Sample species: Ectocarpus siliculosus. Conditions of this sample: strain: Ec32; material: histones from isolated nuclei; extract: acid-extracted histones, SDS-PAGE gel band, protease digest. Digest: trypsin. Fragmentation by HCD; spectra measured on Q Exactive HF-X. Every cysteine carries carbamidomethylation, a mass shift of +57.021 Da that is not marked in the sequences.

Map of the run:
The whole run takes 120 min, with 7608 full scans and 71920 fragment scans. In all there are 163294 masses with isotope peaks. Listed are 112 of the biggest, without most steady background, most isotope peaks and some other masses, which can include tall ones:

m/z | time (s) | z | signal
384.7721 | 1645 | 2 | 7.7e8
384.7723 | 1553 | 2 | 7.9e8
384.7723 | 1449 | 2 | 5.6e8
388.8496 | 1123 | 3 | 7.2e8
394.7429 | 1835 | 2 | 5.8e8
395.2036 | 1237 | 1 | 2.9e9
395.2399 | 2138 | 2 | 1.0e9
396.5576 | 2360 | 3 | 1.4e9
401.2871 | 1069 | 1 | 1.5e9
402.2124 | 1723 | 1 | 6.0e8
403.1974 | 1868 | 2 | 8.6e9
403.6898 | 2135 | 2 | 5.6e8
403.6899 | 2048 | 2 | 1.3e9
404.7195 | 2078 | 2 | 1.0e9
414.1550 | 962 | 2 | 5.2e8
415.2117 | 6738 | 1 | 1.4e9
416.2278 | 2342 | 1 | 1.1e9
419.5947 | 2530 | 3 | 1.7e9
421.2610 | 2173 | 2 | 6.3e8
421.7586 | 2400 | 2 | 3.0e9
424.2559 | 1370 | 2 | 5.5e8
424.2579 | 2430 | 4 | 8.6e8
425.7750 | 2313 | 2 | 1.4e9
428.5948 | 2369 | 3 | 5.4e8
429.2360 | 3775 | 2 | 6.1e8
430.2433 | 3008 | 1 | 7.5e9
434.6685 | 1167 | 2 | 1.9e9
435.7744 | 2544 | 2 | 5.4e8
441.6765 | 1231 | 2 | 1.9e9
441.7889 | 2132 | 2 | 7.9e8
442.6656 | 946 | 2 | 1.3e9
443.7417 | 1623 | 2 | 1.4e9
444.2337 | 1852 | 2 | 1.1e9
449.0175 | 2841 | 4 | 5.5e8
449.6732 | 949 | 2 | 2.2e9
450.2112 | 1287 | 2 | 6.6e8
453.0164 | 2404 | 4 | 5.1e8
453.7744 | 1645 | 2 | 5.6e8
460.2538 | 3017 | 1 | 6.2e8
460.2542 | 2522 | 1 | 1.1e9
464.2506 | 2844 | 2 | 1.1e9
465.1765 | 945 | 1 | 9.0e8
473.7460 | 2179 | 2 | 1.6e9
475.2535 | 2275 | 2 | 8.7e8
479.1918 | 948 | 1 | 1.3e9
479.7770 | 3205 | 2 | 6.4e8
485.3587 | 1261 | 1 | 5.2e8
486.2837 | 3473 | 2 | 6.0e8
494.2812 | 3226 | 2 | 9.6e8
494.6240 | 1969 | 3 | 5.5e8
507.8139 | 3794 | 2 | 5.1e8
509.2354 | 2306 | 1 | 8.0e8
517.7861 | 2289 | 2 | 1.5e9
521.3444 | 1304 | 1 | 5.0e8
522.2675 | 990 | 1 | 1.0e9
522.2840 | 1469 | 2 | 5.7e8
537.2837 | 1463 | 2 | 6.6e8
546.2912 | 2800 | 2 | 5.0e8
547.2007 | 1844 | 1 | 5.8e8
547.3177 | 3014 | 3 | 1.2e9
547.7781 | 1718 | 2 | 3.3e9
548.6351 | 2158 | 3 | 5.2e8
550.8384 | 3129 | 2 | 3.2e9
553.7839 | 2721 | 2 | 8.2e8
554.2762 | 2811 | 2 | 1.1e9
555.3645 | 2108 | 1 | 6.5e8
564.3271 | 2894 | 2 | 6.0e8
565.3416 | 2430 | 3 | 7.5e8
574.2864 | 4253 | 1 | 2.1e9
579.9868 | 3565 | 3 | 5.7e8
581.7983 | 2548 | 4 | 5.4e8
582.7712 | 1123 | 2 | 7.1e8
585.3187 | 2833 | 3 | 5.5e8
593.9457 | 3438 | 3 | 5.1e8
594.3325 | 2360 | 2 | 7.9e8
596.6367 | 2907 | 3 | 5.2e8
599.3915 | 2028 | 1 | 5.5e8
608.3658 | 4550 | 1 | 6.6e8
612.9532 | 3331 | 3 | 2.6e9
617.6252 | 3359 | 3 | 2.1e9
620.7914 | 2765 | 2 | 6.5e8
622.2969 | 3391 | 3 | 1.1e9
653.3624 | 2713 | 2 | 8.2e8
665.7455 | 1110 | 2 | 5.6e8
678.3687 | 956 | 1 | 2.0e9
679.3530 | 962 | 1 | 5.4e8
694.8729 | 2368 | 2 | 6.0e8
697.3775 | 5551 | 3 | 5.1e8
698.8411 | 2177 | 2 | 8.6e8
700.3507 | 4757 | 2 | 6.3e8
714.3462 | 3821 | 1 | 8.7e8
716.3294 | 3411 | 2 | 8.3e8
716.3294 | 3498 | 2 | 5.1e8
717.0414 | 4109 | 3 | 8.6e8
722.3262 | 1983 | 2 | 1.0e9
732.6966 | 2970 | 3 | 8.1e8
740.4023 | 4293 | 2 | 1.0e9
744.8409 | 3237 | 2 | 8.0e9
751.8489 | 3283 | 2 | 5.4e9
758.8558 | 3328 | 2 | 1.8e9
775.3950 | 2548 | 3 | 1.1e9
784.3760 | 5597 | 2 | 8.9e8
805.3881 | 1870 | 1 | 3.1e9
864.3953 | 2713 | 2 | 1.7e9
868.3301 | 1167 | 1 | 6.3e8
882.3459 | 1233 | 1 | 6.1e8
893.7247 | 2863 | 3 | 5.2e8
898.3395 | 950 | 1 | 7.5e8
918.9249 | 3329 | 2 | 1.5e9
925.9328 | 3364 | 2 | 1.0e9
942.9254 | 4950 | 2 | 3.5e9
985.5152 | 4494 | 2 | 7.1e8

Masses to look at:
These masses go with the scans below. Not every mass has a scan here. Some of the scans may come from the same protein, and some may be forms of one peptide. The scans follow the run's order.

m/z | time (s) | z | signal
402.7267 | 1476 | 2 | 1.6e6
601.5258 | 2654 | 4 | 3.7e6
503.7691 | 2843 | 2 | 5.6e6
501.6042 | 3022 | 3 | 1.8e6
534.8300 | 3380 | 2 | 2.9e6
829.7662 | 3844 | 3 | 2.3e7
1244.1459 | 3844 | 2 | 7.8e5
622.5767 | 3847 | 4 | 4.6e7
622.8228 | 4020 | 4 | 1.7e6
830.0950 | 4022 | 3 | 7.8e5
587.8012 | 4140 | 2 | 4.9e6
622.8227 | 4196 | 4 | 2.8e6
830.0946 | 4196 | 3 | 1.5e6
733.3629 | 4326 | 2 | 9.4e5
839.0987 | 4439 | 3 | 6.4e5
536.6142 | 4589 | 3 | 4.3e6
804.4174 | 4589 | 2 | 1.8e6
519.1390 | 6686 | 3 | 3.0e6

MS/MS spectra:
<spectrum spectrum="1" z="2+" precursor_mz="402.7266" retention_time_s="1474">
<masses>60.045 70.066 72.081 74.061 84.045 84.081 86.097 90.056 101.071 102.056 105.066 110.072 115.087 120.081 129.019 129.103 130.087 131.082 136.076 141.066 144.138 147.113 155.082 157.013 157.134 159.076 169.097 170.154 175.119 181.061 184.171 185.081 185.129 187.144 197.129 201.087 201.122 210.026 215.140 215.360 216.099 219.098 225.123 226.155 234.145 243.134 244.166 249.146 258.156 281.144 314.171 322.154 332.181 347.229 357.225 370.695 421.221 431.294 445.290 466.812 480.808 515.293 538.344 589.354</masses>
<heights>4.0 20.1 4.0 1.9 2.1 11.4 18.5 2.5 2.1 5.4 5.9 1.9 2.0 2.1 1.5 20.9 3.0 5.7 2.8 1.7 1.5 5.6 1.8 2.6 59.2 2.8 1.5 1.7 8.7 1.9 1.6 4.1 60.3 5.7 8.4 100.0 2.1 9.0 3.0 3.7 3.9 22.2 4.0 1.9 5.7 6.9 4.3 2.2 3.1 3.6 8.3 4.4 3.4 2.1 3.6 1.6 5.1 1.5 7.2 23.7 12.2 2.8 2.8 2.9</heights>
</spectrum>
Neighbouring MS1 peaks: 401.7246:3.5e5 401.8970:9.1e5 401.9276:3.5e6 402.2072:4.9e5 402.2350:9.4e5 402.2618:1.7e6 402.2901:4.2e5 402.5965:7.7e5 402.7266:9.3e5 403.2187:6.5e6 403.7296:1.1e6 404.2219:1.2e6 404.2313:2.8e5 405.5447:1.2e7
Top candidate: QSEIISK (35%)
Protein: Dynein-1, subspecies f (DHC1, D7FMK5), if the peptide is right
Fragment annotation: y1-H2O (129.10) | L/I immonium (86.10) | K-NH3 immonium (84.08) | y2 (234.15) | y1 (147.11) | E immonium (102.06) | S immonium (60.05) | b2 (216.10) | y1-NH3 (130.09) | y5 (589.35) | E-H2O immonium (84.05) | y3 (347.23) | a1 (101.07)

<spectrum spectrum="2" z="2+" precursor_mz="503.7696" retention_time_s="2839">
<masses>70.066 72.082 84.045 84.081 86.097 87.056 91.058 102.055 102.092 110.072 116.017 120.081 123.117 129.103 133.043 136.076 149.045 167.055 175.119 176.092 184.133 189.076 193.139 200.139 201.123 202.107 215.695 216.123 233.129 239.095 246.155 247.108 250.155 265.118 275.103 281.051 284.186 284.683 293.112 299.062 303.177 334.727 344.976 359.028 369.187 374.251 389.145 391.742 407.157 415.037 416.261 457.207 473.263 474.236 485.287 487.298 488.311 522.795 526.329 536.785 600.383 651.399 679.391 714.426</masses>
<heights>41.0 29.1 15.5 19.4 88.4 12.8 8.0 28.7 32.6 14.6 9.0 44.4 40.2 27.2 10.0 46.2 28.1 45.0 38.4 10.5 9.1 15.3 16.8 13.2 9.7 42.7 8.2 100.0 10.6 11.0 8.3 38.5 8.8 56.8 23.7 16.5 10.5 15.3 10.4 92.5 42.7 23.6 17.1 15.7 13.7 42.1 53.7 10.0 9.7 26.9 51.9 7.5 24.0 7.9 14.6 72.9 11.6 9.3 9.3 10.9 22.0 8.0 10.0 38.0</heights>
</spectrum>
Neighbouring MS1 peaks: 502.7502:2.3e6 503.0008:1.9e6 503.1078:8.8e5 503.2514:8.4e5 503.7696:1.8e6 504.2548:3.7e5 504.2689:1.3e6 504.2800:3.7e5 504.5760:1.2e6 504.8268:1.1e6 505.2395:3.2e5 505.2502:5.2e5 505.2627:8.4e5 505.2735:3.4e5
Top candidate: GDYALAIQR (95%) / DQYLAQIR (5%)
Protein: Dynein-1, subspecies f (DHC1, D7FMK5)
Fragment annotation, assuming the first: L/I immonium (86.10) | y4 (487.30) | b4-H2O (389.15) | y3 (416.26) | Y immonium (136.08) | y2 (303.18) | y1 (175.12) | y5 (600.38) | Q-NH3 immonium (84.05) | b4 (407.16)

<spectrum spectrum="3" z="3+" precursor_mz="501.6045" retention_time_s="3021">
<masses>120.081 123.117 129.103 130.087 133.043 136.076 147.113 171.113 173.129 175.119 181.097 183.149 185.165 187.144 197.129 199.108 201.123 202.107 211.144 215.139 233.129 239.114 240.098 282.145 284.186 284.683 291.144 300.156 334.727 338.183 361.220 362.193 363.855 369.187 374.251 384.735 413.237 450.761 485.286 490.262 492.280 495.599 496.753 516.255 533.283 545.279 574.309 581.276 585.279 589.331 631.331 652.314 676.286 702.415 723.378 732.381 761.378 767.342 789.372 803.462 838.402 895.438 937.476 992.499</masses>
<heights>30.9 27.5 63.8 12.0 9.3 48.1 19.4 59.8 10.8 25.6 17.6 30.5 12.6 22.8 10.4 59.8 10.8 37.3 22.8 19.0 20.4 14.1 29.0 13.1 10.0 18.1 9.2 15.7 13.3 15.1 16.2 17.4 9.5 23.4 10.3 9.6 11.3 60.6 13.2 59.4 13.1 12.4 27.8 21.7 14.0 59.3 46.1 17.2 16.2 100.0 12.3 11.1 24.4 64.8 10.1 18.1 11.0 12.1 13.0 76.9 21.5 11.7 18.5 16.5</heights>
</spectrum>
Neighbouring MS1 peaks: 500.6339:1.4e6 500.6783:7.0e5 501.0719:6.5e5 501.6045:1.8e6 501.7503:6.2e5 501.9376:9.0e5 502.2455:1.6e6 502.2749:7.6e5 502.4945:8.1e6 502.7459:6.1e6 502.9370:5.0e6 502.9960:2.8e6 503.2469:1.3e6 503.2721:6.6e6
Top candidate: QQVPLVN[Deamidated]DRFSAK (99%)
Protein: Cytochrome b559 subunit alpha (psbE, D1J7D5)
Fragment annotation: y1-H2O (129.10) | y10^2+ (574.31) | F immonium (120.08) | b2-NH3 (240.10) | y7 (838.40) | y1 (147.11) | y8 (937.48) | y6^2+ (362.19) | b3-H2O (338.18) | b2-H2O (239.11) | precursor-H2O^3+ (495.60) | y1-NH3 (130.09) | y2-NH3 (201.12) | y6 (723.38)

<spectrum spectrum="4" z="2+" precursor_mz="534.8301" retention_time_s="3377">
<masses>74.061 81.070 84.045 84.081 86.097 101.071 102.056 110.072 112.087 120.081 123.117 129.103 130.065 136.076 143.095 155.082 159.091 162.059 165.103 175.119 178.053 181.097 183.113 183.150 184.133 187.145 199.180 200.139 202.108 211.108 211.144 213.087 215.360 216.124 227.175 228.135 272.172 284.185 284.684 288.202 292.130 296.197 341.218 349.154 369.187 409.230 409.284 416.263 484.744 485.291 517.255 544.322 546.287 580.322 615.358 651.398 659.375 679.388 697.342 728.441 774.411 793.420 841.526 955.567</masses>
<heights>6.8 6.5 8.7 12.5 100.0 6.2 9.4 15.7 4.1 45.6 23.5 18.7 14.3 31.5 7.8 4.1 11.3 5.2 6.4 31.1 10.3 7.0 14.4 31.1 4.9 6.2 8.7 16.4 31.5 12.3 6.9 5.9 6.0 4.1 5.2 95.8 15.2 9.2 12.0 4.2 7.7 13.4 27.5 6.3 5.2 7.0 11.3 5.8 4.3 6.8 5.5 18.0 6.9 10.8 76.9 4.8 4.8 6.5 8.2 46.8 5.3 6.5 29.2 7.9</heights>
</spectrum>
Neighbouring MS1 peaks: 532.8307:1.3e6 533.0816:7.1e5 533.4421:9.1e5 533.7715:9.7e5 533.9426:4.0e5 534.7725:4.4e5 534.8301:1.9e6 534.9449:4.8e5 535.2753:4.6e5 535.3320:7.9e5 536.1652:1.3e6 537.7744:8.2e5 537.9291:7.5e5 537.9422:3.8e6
Top candidate: unassigned

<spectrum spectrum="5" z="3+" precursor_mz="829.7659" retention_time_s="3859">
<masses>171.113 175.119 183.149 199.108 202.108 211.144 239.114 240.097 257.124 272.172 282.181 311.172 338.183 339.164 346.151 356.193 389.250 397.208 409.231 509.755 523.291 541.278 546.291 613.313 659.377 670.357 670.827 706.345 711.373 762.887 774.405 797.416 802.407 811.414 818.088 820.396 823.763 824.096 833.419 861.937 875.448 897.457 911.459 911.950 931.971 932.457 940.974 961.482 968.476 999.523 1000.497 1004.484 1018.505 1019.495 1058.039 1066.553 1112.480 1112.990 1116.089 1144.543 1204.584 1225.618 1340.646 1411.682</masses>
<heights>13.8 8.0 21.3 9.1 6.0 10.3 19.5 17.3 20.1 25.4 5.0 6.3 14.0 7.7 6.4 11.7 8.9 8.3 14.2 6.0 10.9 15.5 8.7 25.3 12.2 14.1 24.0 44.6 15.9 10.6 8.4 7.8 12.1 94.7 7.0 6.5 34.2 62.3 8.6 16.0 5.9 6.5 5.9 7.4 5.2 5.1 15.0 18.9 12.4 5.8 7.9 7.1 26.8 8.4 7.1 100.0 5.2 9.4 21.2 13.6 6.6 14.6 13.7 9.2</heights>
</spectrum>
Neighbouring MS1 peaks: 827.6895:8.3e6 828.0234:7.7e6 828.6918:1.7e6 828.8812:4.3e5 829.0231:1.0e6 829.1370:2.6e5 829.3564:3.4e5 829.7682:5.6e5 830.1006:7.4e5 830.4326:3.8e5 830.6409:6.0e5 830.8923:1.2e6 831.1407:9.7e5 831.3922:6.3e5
Top candidate: QQVPLVNDRFSAKEELEDLTR (90%)
Protein: Cytochrome b559 subunit alpha (psbE, D1J7D5)
Fragment annotation: y18^2+ (1066.55) | precursor-NH3^3+ (824.10) | precursor-H2O^3+ (823.76) | y19^2+ (1116.09) | b2 (257.12) | b2-H2O (239.11) | y16^2+ (961.48) | b2-NH3 (240.10) | y18^3+ (711.37) | b3-H2O (338.18) | b3 (356.19) | y3 (389.25) | y1 (175.12) | y13^2+ (797.42) | b3-NH3 (339.16) | y15^2+ (911.95) | y18-NH3^2+ (1058.04) | y8 (1004.48) | y7 (875.45)

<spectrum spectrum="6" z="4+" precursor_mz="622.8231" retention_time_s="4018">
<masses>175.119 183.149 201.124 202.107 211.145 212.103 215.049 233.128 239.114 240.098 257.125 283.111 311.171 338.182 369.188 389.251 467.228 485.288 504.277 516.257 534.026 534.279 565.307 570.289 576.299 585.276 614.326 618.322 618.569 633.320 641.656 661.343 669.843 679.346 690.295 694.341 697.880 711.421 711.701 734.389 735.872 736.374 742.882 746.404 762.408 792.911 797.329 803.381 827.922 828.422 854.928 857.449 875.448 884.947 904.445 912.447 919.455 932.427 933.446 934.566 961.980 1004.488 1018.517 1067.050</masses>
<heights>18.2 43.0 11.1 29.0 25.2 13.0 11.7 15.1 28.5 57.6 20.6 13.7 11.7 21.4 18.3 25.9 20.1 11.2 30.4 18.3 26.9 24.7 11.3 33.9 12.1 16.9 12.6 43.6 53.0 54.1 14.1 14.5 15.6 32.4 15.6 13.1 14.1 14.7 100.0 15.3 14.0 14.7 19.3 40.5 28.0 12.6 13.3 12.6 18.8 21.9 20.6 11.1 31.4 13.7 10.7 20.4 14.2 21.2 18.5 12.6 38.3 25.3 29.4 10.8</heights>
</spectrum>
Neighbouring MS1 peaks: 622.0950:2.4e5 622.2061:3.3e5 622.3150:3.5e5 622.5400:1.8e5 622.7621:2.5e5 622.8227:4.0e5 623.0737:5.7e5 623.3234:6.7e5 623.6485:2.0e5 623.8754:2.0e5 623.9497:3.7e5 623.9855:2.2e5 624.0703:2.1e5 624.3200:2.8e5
Against scan 5, this peptide measures about 0.99 Da heavier. The peaks in common include that scan's b2, y1, y3, y7 and y8. Shifted by that mass, divided by the ion's charge: that scan's y15^2+ to 912.45, y16^2+ to 961.98, y18^2+ to 1067.05, y18^3+ to 711.70.
Top candidate: QQVPLVN[Deamidated]DRFSAKEELEDLTR (98%)
Protein: Cytochrome b559 subunit alpha (psbE, D1J7D5)
Fragment annotation: y18^3+ (711.70) | b2-NH3 (240.10) | y5 (633.32) | precursor-NH3^4+ (618.57) | precursor-H2O^4+ (618.32) | int(PL-CO) (183.15) | y6 (746.40) | y16^2+ (961.98) | y14^3+ (570.29) | y17^3+ (679.35) | y7 (875.45) | y4 (504.28) | y17^2+ (1018.52) | b2-H2O (239.11) | b7-H2O (762.41) | y18^4+ (534.03) | y3 (389.25) | y8 (1004.49) | int(PL) (211.15) | y18^4+ M+1 (534.28) | b3-H2O (338.18) | b2 (257.13) | y14^2+ (854.93) | y15^2+ (912.45) | y1 (175.12) | b12-H2O^2+ (669.84) | b13-NH3^2+ (734.39) | y16^3+ (641.66) | y18^2+ (1067.05)

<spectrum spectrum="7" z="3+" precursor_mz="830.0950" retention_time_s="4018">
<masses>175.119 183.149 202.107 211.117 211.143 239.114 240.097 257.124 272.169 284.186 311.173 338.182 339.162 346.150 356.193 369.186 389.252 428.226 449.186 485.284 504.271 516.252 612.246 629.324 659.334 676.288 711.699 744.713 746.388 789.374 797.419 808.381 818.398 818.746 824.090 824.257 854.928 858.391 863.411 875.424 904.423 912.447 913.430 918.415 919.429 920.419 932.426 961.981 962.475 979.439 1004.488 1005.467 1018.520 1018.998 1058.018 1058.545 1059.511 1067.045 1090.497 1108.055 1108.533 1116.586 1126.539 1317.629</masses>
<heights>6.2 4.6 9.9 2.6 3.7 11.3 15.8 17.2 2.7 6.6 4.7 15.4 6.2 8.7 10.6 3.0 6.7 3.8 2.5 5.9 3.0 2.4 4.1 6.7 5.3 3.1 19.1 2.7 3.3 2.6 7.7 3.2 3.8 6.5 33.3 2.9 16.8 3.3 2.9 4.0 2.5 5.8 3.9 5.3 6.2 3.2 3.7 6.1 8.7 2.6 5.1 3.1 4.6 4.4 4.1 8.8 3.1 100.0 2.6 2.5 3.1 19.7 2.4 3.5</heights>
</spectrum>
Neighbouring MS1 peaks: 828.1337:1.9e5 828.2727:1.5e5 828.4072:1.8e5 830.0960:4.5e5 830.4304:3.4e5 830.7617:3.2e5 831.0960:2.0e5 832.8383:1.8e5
The same neutral mass as scan 6, at another charge and at about the same time. The peaks in common include that scan's y4, y8, y14^2+, y15^2+, y16^2+, y17^2+, y18^2+ and y18^3+.
Top candidate: QQVPLVN[Deamidated]DRFSAKEELEDLTR (99%)
Protein: Cytochrome b559 subunit alpha (psbE, D1J7D5)
Fragment annotation: y18^2+ (1067.05) | precursor-H2O^3+ (824.09) | y19^2+ (1116.59) | y18^3+ (711.70) | b2 (257.12) | y14^2+ (854.93) | b2-NH3 (240.10) | b3-H2O (338.18) | b2-H2O (239.11) | b3 (356.19) | y18-NH3^2+ (1058.55) | y16^2+ M+1 (962.48) | y13^2+ (797.42) | y3 (389.25) | y1 (175.12) | b3-NH3 (339.16) | y16^2+ (961.98) | y15^2+ (912.45) | y8 (1004.49) | int(PL-CO) (183.15) | y17^2+ (1018.52) | int(PL) (211.14) | y4 (504.27) | y19-NH3^2+ (1108.06)

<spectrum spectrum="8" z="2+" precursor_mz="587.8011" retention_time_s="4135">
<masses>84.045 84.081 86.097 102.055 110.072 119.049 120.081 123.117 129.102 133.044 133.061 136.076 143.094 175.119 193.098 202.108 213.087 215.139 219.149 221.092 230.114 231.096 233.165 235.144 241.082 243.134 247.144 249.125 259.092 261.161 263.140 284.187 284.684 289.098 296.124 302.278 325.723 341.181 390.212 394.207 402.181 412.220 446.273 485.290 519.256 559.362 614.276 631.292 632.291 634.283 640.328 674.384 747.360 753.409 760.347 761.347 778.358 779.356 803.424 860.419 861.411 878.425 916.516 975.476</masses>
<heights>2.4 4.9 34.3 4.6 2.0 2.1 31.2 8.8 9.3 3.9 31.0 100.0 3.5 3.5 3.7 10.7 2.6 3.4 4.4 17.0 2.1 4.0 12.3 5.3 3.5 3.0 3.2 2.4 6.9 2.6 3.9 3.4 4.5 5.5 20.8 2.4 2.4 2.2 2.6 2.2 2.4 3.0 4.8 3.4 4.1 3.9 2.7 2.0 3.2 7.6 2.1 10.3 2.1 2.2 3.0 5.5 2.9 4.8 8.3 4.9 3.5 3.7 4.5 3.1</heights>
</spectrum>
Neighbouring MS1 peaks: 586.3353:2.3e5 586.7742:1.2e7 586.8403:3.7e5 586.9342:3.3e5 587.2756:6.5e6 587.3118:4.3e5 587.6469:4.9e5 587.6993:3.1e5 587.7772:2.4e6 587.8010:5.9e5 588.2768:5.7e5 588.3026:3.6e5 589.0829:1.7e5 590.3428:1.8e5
Top candidate: EELEDLTRGL (99%)
Protein: Cytochrome b559 subunit alpha (psbE, D1J7D5)
Fragment annotation: L/I immonium (86.10) | y6 (674.38) | y7 (803.42) | b2 (259.09) | y4 (446.27) | a1 (102.06) | y8 (916.52) | a2 (231.10) | y5 (559.36) | b2-H2O (241.08) | E-H2O immonium (84.05)
Probable second peptide in the scan: FLPDKAIDLIDEGSAR/3 at m/z 587.31, with y1 (175.12) | b2 (261.16) | y4 (390.21) | y5 (519.26) | y6 (634.28) | y7 (747.36) | y9 (975.48)

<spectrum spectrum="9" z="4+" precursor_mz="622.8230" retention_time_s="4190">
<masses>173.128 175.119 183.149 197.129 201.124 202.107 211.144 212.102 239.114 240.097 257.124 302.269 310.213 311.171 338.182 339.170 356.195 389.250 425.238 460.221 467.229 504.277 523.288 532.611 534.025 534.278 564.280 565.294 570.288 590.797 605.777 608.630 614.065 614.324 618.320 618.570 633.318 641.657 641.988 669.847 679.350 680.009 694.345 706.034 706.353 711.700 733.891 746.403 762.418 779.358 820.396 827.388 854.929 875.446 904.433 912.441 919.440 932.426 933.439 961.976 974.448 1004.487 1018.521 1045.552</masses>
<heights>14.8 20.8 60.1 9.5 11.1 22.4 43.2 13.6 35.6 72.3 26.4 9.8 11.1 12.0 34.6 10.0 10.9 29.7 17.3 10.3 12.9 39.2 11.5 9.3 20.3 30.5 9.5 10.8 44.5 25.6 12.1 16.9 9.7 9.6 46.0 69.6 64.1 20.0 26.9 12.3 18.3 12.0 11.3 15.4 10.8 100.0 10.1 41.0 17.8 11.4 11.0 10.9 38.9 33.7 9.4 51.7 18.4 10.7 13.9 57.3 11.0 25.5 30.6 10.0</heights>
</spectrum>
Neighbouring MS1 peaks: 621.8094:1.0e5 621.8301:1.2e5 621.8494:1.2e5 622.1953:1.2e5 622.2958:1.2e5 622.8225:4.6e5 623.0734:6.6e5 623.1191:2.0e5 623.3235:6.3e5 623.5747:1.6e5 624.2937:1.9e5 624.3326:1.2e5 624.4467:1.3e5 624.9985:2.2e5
The same neutral mass as scan 7, in a different charge state, but 3 min later. Shared peaks include scan 7's y3, y4, y8, y14^2+, y15^2+, y16^2+, y17^2+ and y18^3+.
Top candidate: QQVPLVN[Deamidated]DRFSAKEELEDLTR (98%)
Protein: Cytochrome b559 subunit alpha (psbE, D1J7D5)
Fragment annotation: y18^3+ (711.70) | b2-NH3 (240.10) | precursor-NH3^4+ (618.57) | y5 (633.32) | int(PL-CO) (183.15) | y16^2+ (961.98) | y15^2+ (912.44) | precursor-H2O^4+ (618.32) | y14^3+ (570.29) | int(PL) (211.14) | y6 (746.40) | y4 (504.28) | y14^2+ (854.93) | b2-H2O (239.11) | b3-H2O (338.18) | y7 (875.45) | y17^2+ (1018.52) | y18^4+ M+1 (534.28) | y3 (389.25) | y16^3+ M+1 (641.99) | b2 (257.12) | y8 (1004.49) | y1 (175.12) | y18^4+ (534.03) | y16^3+ (641.66) | y17^3+ (679.35) | b7-H2O (762.42) | int(PLVN[Deamidated]) (425.24) | y15^3+ (608.63) | b12-H2O^2+ (669.85) | int(VPL) (310.21) | b3 (356.20) | b13-H2O^2+ (733.89) | b3-NH3 (339.17) | int(VP) (197.13)

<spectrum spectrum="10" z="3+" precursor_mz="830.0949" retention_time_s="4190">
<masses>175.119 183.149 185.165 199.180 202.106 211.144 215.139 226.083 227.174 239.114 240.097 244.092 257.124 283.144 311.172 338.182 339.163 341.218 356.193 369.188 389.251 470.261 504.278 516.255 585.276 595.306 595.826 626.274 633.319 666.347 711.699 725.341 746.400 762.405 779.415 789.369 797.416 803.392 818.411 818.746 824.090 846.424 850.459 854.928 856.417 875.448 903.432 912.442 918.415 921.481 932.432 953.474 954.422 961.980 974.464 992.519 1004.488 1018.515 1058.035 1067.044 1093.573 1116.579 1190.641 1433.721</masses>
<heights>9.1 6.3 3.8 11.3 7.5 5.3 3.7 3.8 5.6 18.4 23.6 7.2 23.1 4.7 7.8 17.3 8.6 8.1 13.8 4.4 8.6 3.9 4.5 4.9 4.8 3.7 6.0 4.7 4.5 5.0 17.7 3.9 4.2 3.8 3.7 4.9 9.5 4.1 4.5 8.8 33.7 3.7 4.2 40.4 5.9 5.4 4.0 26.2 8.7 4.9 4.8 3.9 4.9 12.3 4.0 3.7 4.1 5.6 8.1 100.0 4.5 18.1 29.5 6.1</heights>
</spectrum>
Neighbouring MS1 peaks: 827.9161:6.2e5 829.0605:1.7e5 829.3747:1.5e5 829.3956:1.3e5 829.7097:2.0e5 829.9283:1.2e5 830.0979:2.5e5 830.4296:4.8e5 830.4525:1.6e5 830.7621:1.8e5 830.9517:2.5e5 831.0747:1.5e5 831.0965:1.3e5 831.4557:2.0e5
Same neutral mass as scan 9, in a different charge state and at about the same time. The peaks in common include that scan's y6, y7, y8, y14^2+, y15^2+, y16^2+, y17^2+ and y18^3+.
Top candidate: QQVPLVN[Deamidated]DRFSAKEELEDLTR (99%)
Protein: Cytochrome b559 subunit alpha (psbE, D1J7D5)
Fragment annotation: y18^2+ (1067.04) | y14^2+ (854.93) | precursor-H2O^3+ (824.09) | y15^2+ (912.44) | b2-NH3 (240.10) | b2 (257.12) | b2-H2O (239.11) | y19^2+ (1116.58) | y18^3+ (711.70) | b3-H2O (338.18) | b3 (356.19) | y16^2+ (961.98) | y13^2+ (797.42) | y1 (175.12) | b3-NH3 (339.16) | y3 (389.25) | y18-H2O^2+ (1058.04) | int(PL-CO) (183.15) | y17^2+ (1018.52) | y7 (875.45) | int(PL) (211.14) | y4 (504.28) | y5 (633.32) | y6 (746.40) | y8 (1004.49) | y15-H2O^2+ (903.43) | int(LT) (215.14)

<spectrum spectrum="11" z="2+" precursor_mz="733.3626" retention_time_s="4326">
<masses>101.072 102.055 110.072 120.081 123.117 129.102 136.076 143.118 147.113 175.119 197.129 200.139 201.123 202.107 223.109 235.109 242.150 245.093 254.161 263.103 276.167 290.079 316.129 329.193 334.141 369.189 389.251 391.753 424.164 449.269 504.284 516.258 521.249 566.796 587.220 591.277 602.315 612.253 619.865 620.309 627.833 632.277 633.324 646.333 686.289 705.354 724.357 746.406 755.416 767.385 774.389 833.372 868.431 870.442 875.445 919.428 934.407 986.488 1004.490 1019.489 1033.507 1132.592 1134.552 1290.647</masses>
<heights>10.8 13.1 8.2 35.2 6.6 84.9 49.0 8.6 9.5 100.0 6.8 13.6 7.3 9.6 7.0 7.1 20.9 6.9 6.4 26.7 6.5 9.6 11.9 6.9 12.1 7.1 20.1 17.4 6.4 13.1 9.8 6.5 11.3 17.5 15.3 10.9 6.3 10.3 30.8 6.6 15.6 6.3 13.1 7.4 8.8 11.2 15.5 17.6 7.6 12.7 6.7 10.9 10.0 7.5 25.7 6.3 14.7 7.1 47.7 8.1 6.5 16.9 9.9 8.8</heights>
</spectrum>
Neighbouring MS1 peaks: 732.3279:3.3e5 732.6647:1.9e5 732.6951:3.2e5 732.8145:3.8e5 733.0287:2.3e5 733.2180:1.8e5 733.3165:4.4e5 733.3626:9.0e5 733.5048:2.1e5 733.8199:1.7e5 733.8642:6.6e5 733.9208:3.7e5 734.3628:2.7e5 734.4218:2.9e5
Relative to scan 5, this peptide measures about 1021.57 Da lighter. Shared peaks include that scan's y1, y3, y7 and y8.
Top candidate: [Formyl]-FSAKEELEDLTR (90%)
Protein: Cytochrome b559 subunit alpha (psbE, D1J7D5)
Fragment annotation: y1 (175.12) | y8 (1004.49) | F immonium (120.08) | b2 (263.10) | y7 (875.45) | y3 (389.25) | y6 (746.41) | y9^2+ (566.80) | y9 (1132.59) | precursor-H2O^2+ (724.36) | int(AK) (200.14) | y5 (633.32) | E immonium (102.06) | b3 (334.14) | b3-H2O (316.13) | b5 (591.28) | y4 (504.28) | y11 (1290.65) | a2 (235.11) | y8-H2O (986.49) | b2-H2O (245.09) | y2 (276.17) | y10^2+ (602.32)

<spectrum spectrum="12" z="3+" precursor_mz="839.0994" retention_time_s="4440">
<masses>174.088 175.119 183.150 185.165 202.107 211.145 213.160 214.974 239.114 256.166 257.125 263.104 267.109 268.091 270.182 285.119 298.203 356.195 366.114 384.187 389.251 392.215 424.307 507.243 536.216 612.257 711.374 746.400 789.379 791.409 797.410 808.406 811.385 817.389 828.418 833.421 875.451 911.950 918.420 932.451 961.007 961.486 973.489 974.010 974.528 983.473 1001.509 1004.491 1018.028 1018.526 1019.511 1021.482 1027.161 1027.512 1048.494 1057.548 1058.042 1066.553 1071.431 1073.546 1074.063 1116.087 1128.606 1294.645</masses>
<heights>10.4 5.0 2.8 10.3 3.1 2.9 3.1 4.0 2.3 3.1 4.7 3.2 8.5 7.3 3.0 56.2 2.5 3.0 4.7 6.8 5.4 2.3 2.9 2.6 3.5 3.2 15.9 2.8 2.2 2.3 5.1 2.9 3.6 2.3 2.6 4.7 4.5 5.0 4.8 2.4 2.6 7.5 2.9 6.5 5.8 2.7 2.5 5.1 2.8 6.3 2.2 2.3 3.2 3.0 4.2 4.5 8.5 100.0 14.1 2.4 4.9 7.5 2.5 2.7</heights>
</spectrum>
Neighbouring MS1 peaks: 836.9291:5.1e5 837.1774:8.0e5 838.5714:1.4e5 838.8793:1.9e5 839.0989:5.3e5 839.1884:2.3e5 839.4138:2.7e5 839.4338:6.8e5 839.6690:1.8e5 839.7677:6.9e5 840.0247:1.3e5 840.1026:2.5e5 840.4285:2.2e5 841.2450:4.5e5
Against scan 5, the neutral mass is about 28.00 Da heavier. Recurring here: that scan's y7, y8, y13^2+, y15^2+, y16^2+, y18^2+, y18^3+ and y19^2+. Shifted by that mass: scan 5's b2 to 285.12, b3 to 384.19.
Top candidate: [Formyl]-QQVPLVNDRFSAKEELEDLTR (85%)
Protein: Cytochrome b559 subunit alpha (psbE, D1J7D5)
Fragment annotation: y18^2+ (1066.55) | b2 (285.12) | y18^3+ (711.37) | int(LV-CO) (185.17) | b2-H2O (267.11) | y18-NH3^2+ (1058.04) | y19^2+ (1116.09) | y16^2+ (961.49) | b2-NH3 (268.09) | b3 (384.19) | y17^2+ M+1 (1018.53) | y3 (389.25) | y13^2+ (797.41) | y8 (1004.49) | y15^2+ (911.95) | y1 (175.12) | precursor-NH3^3+ (833.42) | a2 (257.13) | y18-H2O^2+ (1057.55) | y7 (875.45) | int(LV) (213.16) | a3 (356.20) | int(PL) (211.15) | y6 (746.40) | y17^2+ (1018.03) | int(PL-CO) (183.15) | b11-H2O (1294.65)

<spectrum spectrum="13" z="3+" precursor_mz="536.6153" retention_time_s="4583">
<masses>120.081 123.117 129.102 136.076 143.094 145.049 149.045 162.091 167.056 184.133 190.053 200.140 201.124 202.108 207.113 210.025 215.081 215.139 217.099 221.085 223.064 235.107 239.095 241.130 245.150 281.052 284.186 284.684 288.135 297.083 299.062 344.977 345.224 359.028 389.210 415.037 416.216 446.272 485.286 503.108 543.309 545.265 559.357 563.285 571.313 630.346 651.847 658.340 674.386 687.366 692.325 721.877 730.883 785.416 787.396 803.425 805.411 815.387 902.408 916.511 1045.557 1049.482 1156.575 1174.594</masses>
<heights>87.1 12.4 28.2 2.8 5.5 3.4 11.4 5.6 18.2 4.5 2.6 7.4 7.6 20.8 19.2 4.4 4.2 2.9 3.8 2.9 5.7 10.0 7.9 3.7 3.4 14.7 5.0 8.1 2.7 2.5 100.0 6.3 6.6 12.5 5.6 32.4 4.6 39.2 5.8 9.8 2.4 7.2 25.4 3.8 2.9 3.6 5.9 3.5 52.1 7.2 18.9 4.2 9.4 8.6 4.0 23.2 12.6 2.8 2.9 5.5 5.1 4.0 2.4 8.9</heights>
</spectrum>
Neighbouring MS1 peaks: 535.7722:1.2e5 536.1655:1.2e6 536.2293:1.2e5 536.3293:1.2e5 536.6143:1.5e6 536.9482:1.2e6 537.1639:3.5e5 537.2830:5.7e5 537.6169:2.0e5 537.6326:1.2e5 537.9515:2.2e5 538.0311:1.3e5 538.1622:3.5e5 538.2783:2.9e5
Against scan 8, this peptide measures about 433.24 Da heavier. Recurring here: that scan's y4, y5, y6, y7 and y8. Moved by the same mass: that scan's b2 to 692.33 (b6 here).
Top candidate: FSAKEELEDLTRGL (99%)
Protein: Cytochrome b559 subunit alpha (psbE, D1J7D5)
Fragment annotation: F immonium (120.08) | y6 (674.39) | y4 (446.27) | y5 (559.36) | y7 (803.43) | a2 (207.11) | b6 (692.33) | b7 (805.41) | b2 (235.11) | y13^2+ (730.88) | y10 (1174.59) | y7-H2O (785.42) | int(AK) (200.14) | y12^2+ (687.37) | b5-H2O (545.27) | y3 (345.22) | y11^2+ (651.85) | y8 (916.51) | y9 (1045.56) | int(SAKE) (416.22) | y13-H2O^2+ (721.88) | b7-H2O (787.40) | b9 (1049.48) | b5 (563.29) | b2-H2O (217.10) | int(LT) (215.14) | b3-H2O (288.14) | y10-H2O (1156.58)

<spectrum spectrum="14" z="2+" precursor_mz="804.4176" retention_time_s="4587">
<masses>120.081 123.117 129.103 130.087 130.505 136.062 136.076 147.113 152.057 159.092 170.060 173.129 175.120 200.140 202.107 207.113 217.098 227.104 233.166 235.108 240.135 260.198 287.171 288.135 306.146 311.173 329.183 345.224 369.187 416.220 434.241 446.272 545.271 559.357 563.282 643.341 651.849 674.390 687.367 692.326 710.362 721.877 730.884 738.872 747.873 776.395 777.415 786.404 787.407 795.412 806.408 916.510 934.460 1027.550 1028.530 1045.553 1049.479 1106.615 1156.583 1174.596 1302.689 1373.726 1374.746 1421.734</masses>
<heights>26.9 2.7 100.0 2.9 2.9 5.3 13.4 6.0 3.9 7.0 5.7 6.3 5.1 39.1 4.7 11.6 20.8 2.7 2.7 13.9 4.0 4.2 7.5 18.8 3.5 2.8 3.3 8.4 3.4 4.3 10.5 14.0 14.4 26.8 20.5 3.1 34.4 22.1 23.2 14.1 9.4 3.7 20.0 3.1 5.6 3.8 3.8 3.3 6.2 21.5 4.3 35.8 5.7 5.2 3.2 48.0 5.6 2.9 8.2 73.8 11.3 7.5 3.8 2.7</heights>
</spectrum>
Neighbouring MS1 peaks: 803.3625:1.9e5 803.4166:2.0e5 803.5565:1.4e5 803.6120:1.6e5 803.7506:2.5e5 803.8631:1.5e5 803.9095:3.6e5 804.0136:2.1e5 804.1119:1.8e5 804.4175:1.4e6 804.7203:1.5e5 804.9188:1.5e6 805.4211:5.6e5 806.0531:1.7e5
The same neutral mass as scan 13, at another charge and at about the same time. The peaks in common include scan 13's y5, y6, y8, y9, y10, y11^2+, y12^2+ and y13^2+.
Top candidate: FSAKEELEDLTRGL (99%)
Protein: Cytochrome b559 subunit alpha (psbE, D1J7D5)
Fragment annotation: y10 (1174.60) | y9 (1045.55) | int(AK) (200.14) | y8 (916.51) | y11^2+ (651.85) | F immonium (120.08) | y5 (559.36) | y12^2+ (687.37) | y6 (674.39) | precursor-H2O^2+ (795.41) | b2-H2O (217.10) | b5 (563.28) | y13^2+ (730.88) | b3-H2O (288.14) | b5-H2O (545.27) | b6 (692.33) | y4 (446.27) | b2 (235.11) | a2 (207.11) | y11 (1302.69) | b4 (434.24) | b12^2+ (710.36) | y3 (345.22) | y10-H2O (1156.58) | int(SAK) (287.17) | y12 (1373.73) | b7-H2O (787.41) | b8 (934.46) | b9 (1049.48) | y9-H2O (1027.55) | y13-H2O^2+ (721.88) | b3 (306.15) | int(AKE) (329.18) | y7-NH3 (786.40) | y9-NH3 (1028.53) | b13^2+ (738.87) | y11-NH3^2+ (643.34) | int(AKE-H2O) (311.17)

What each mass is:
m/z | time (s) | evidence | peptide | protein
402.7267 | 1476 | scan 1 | QSEIISK (only a guess) | DHC1, if the peptide is right
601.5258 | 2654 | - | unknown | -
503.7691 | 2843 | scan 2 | GDYALAIQR | DHC1
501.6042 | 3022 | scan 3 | QQVPLVN[Deamidated]DRFSAK | psbE
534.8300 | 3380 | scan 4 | unknown | -
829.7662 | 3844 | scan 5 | QQVPLVNDRFSAKEELEDLTR | psbE
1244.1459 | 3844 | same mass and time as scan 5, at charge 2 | QQVPLVNDRFSAKEELEDLTR | psbE
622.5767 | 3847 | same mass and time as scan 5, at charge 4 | QQVPLVNDRFSAKEELEDLTR | psbE
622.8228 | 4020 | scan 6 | QQVPLVN[Deamidated]DRFSAKEELEDLTR | psbE
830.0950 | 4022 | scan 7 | QQVPLVN[Deamidated]DRFSAKEELEDLTR | psbE
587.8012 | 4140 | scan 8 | EELEDLTRGL | psbE
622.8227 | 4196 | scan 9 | QQVPLVN[Deamidated]DRFSAKEELEDLTR | psbE
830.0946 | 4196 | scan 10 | QQVPLVN[Deamidated]DRFSAKEELEDLTR | psbE
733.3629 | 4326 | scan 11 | [Formyl]-FSAKEELEDLTR | psbE
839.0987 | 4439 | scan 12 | [Formyl]-QQVPLVNDRFSAKEELEDLTR | psbE
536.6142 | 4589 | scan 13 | FSAKEELEDLTRGL | psbE
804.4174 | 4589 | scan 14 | FSAKEELEDLTRGL | psbE
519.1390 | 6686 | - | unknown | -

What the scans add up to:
- Scans 3, 5, 6, 7, 8, 9, 10, 11, 12, 13 and 14: 5 peptides of Cytochrome b559 subunit alpha (psbE, D1J7D5). These scans cover residues 62-84 of its 84 residues.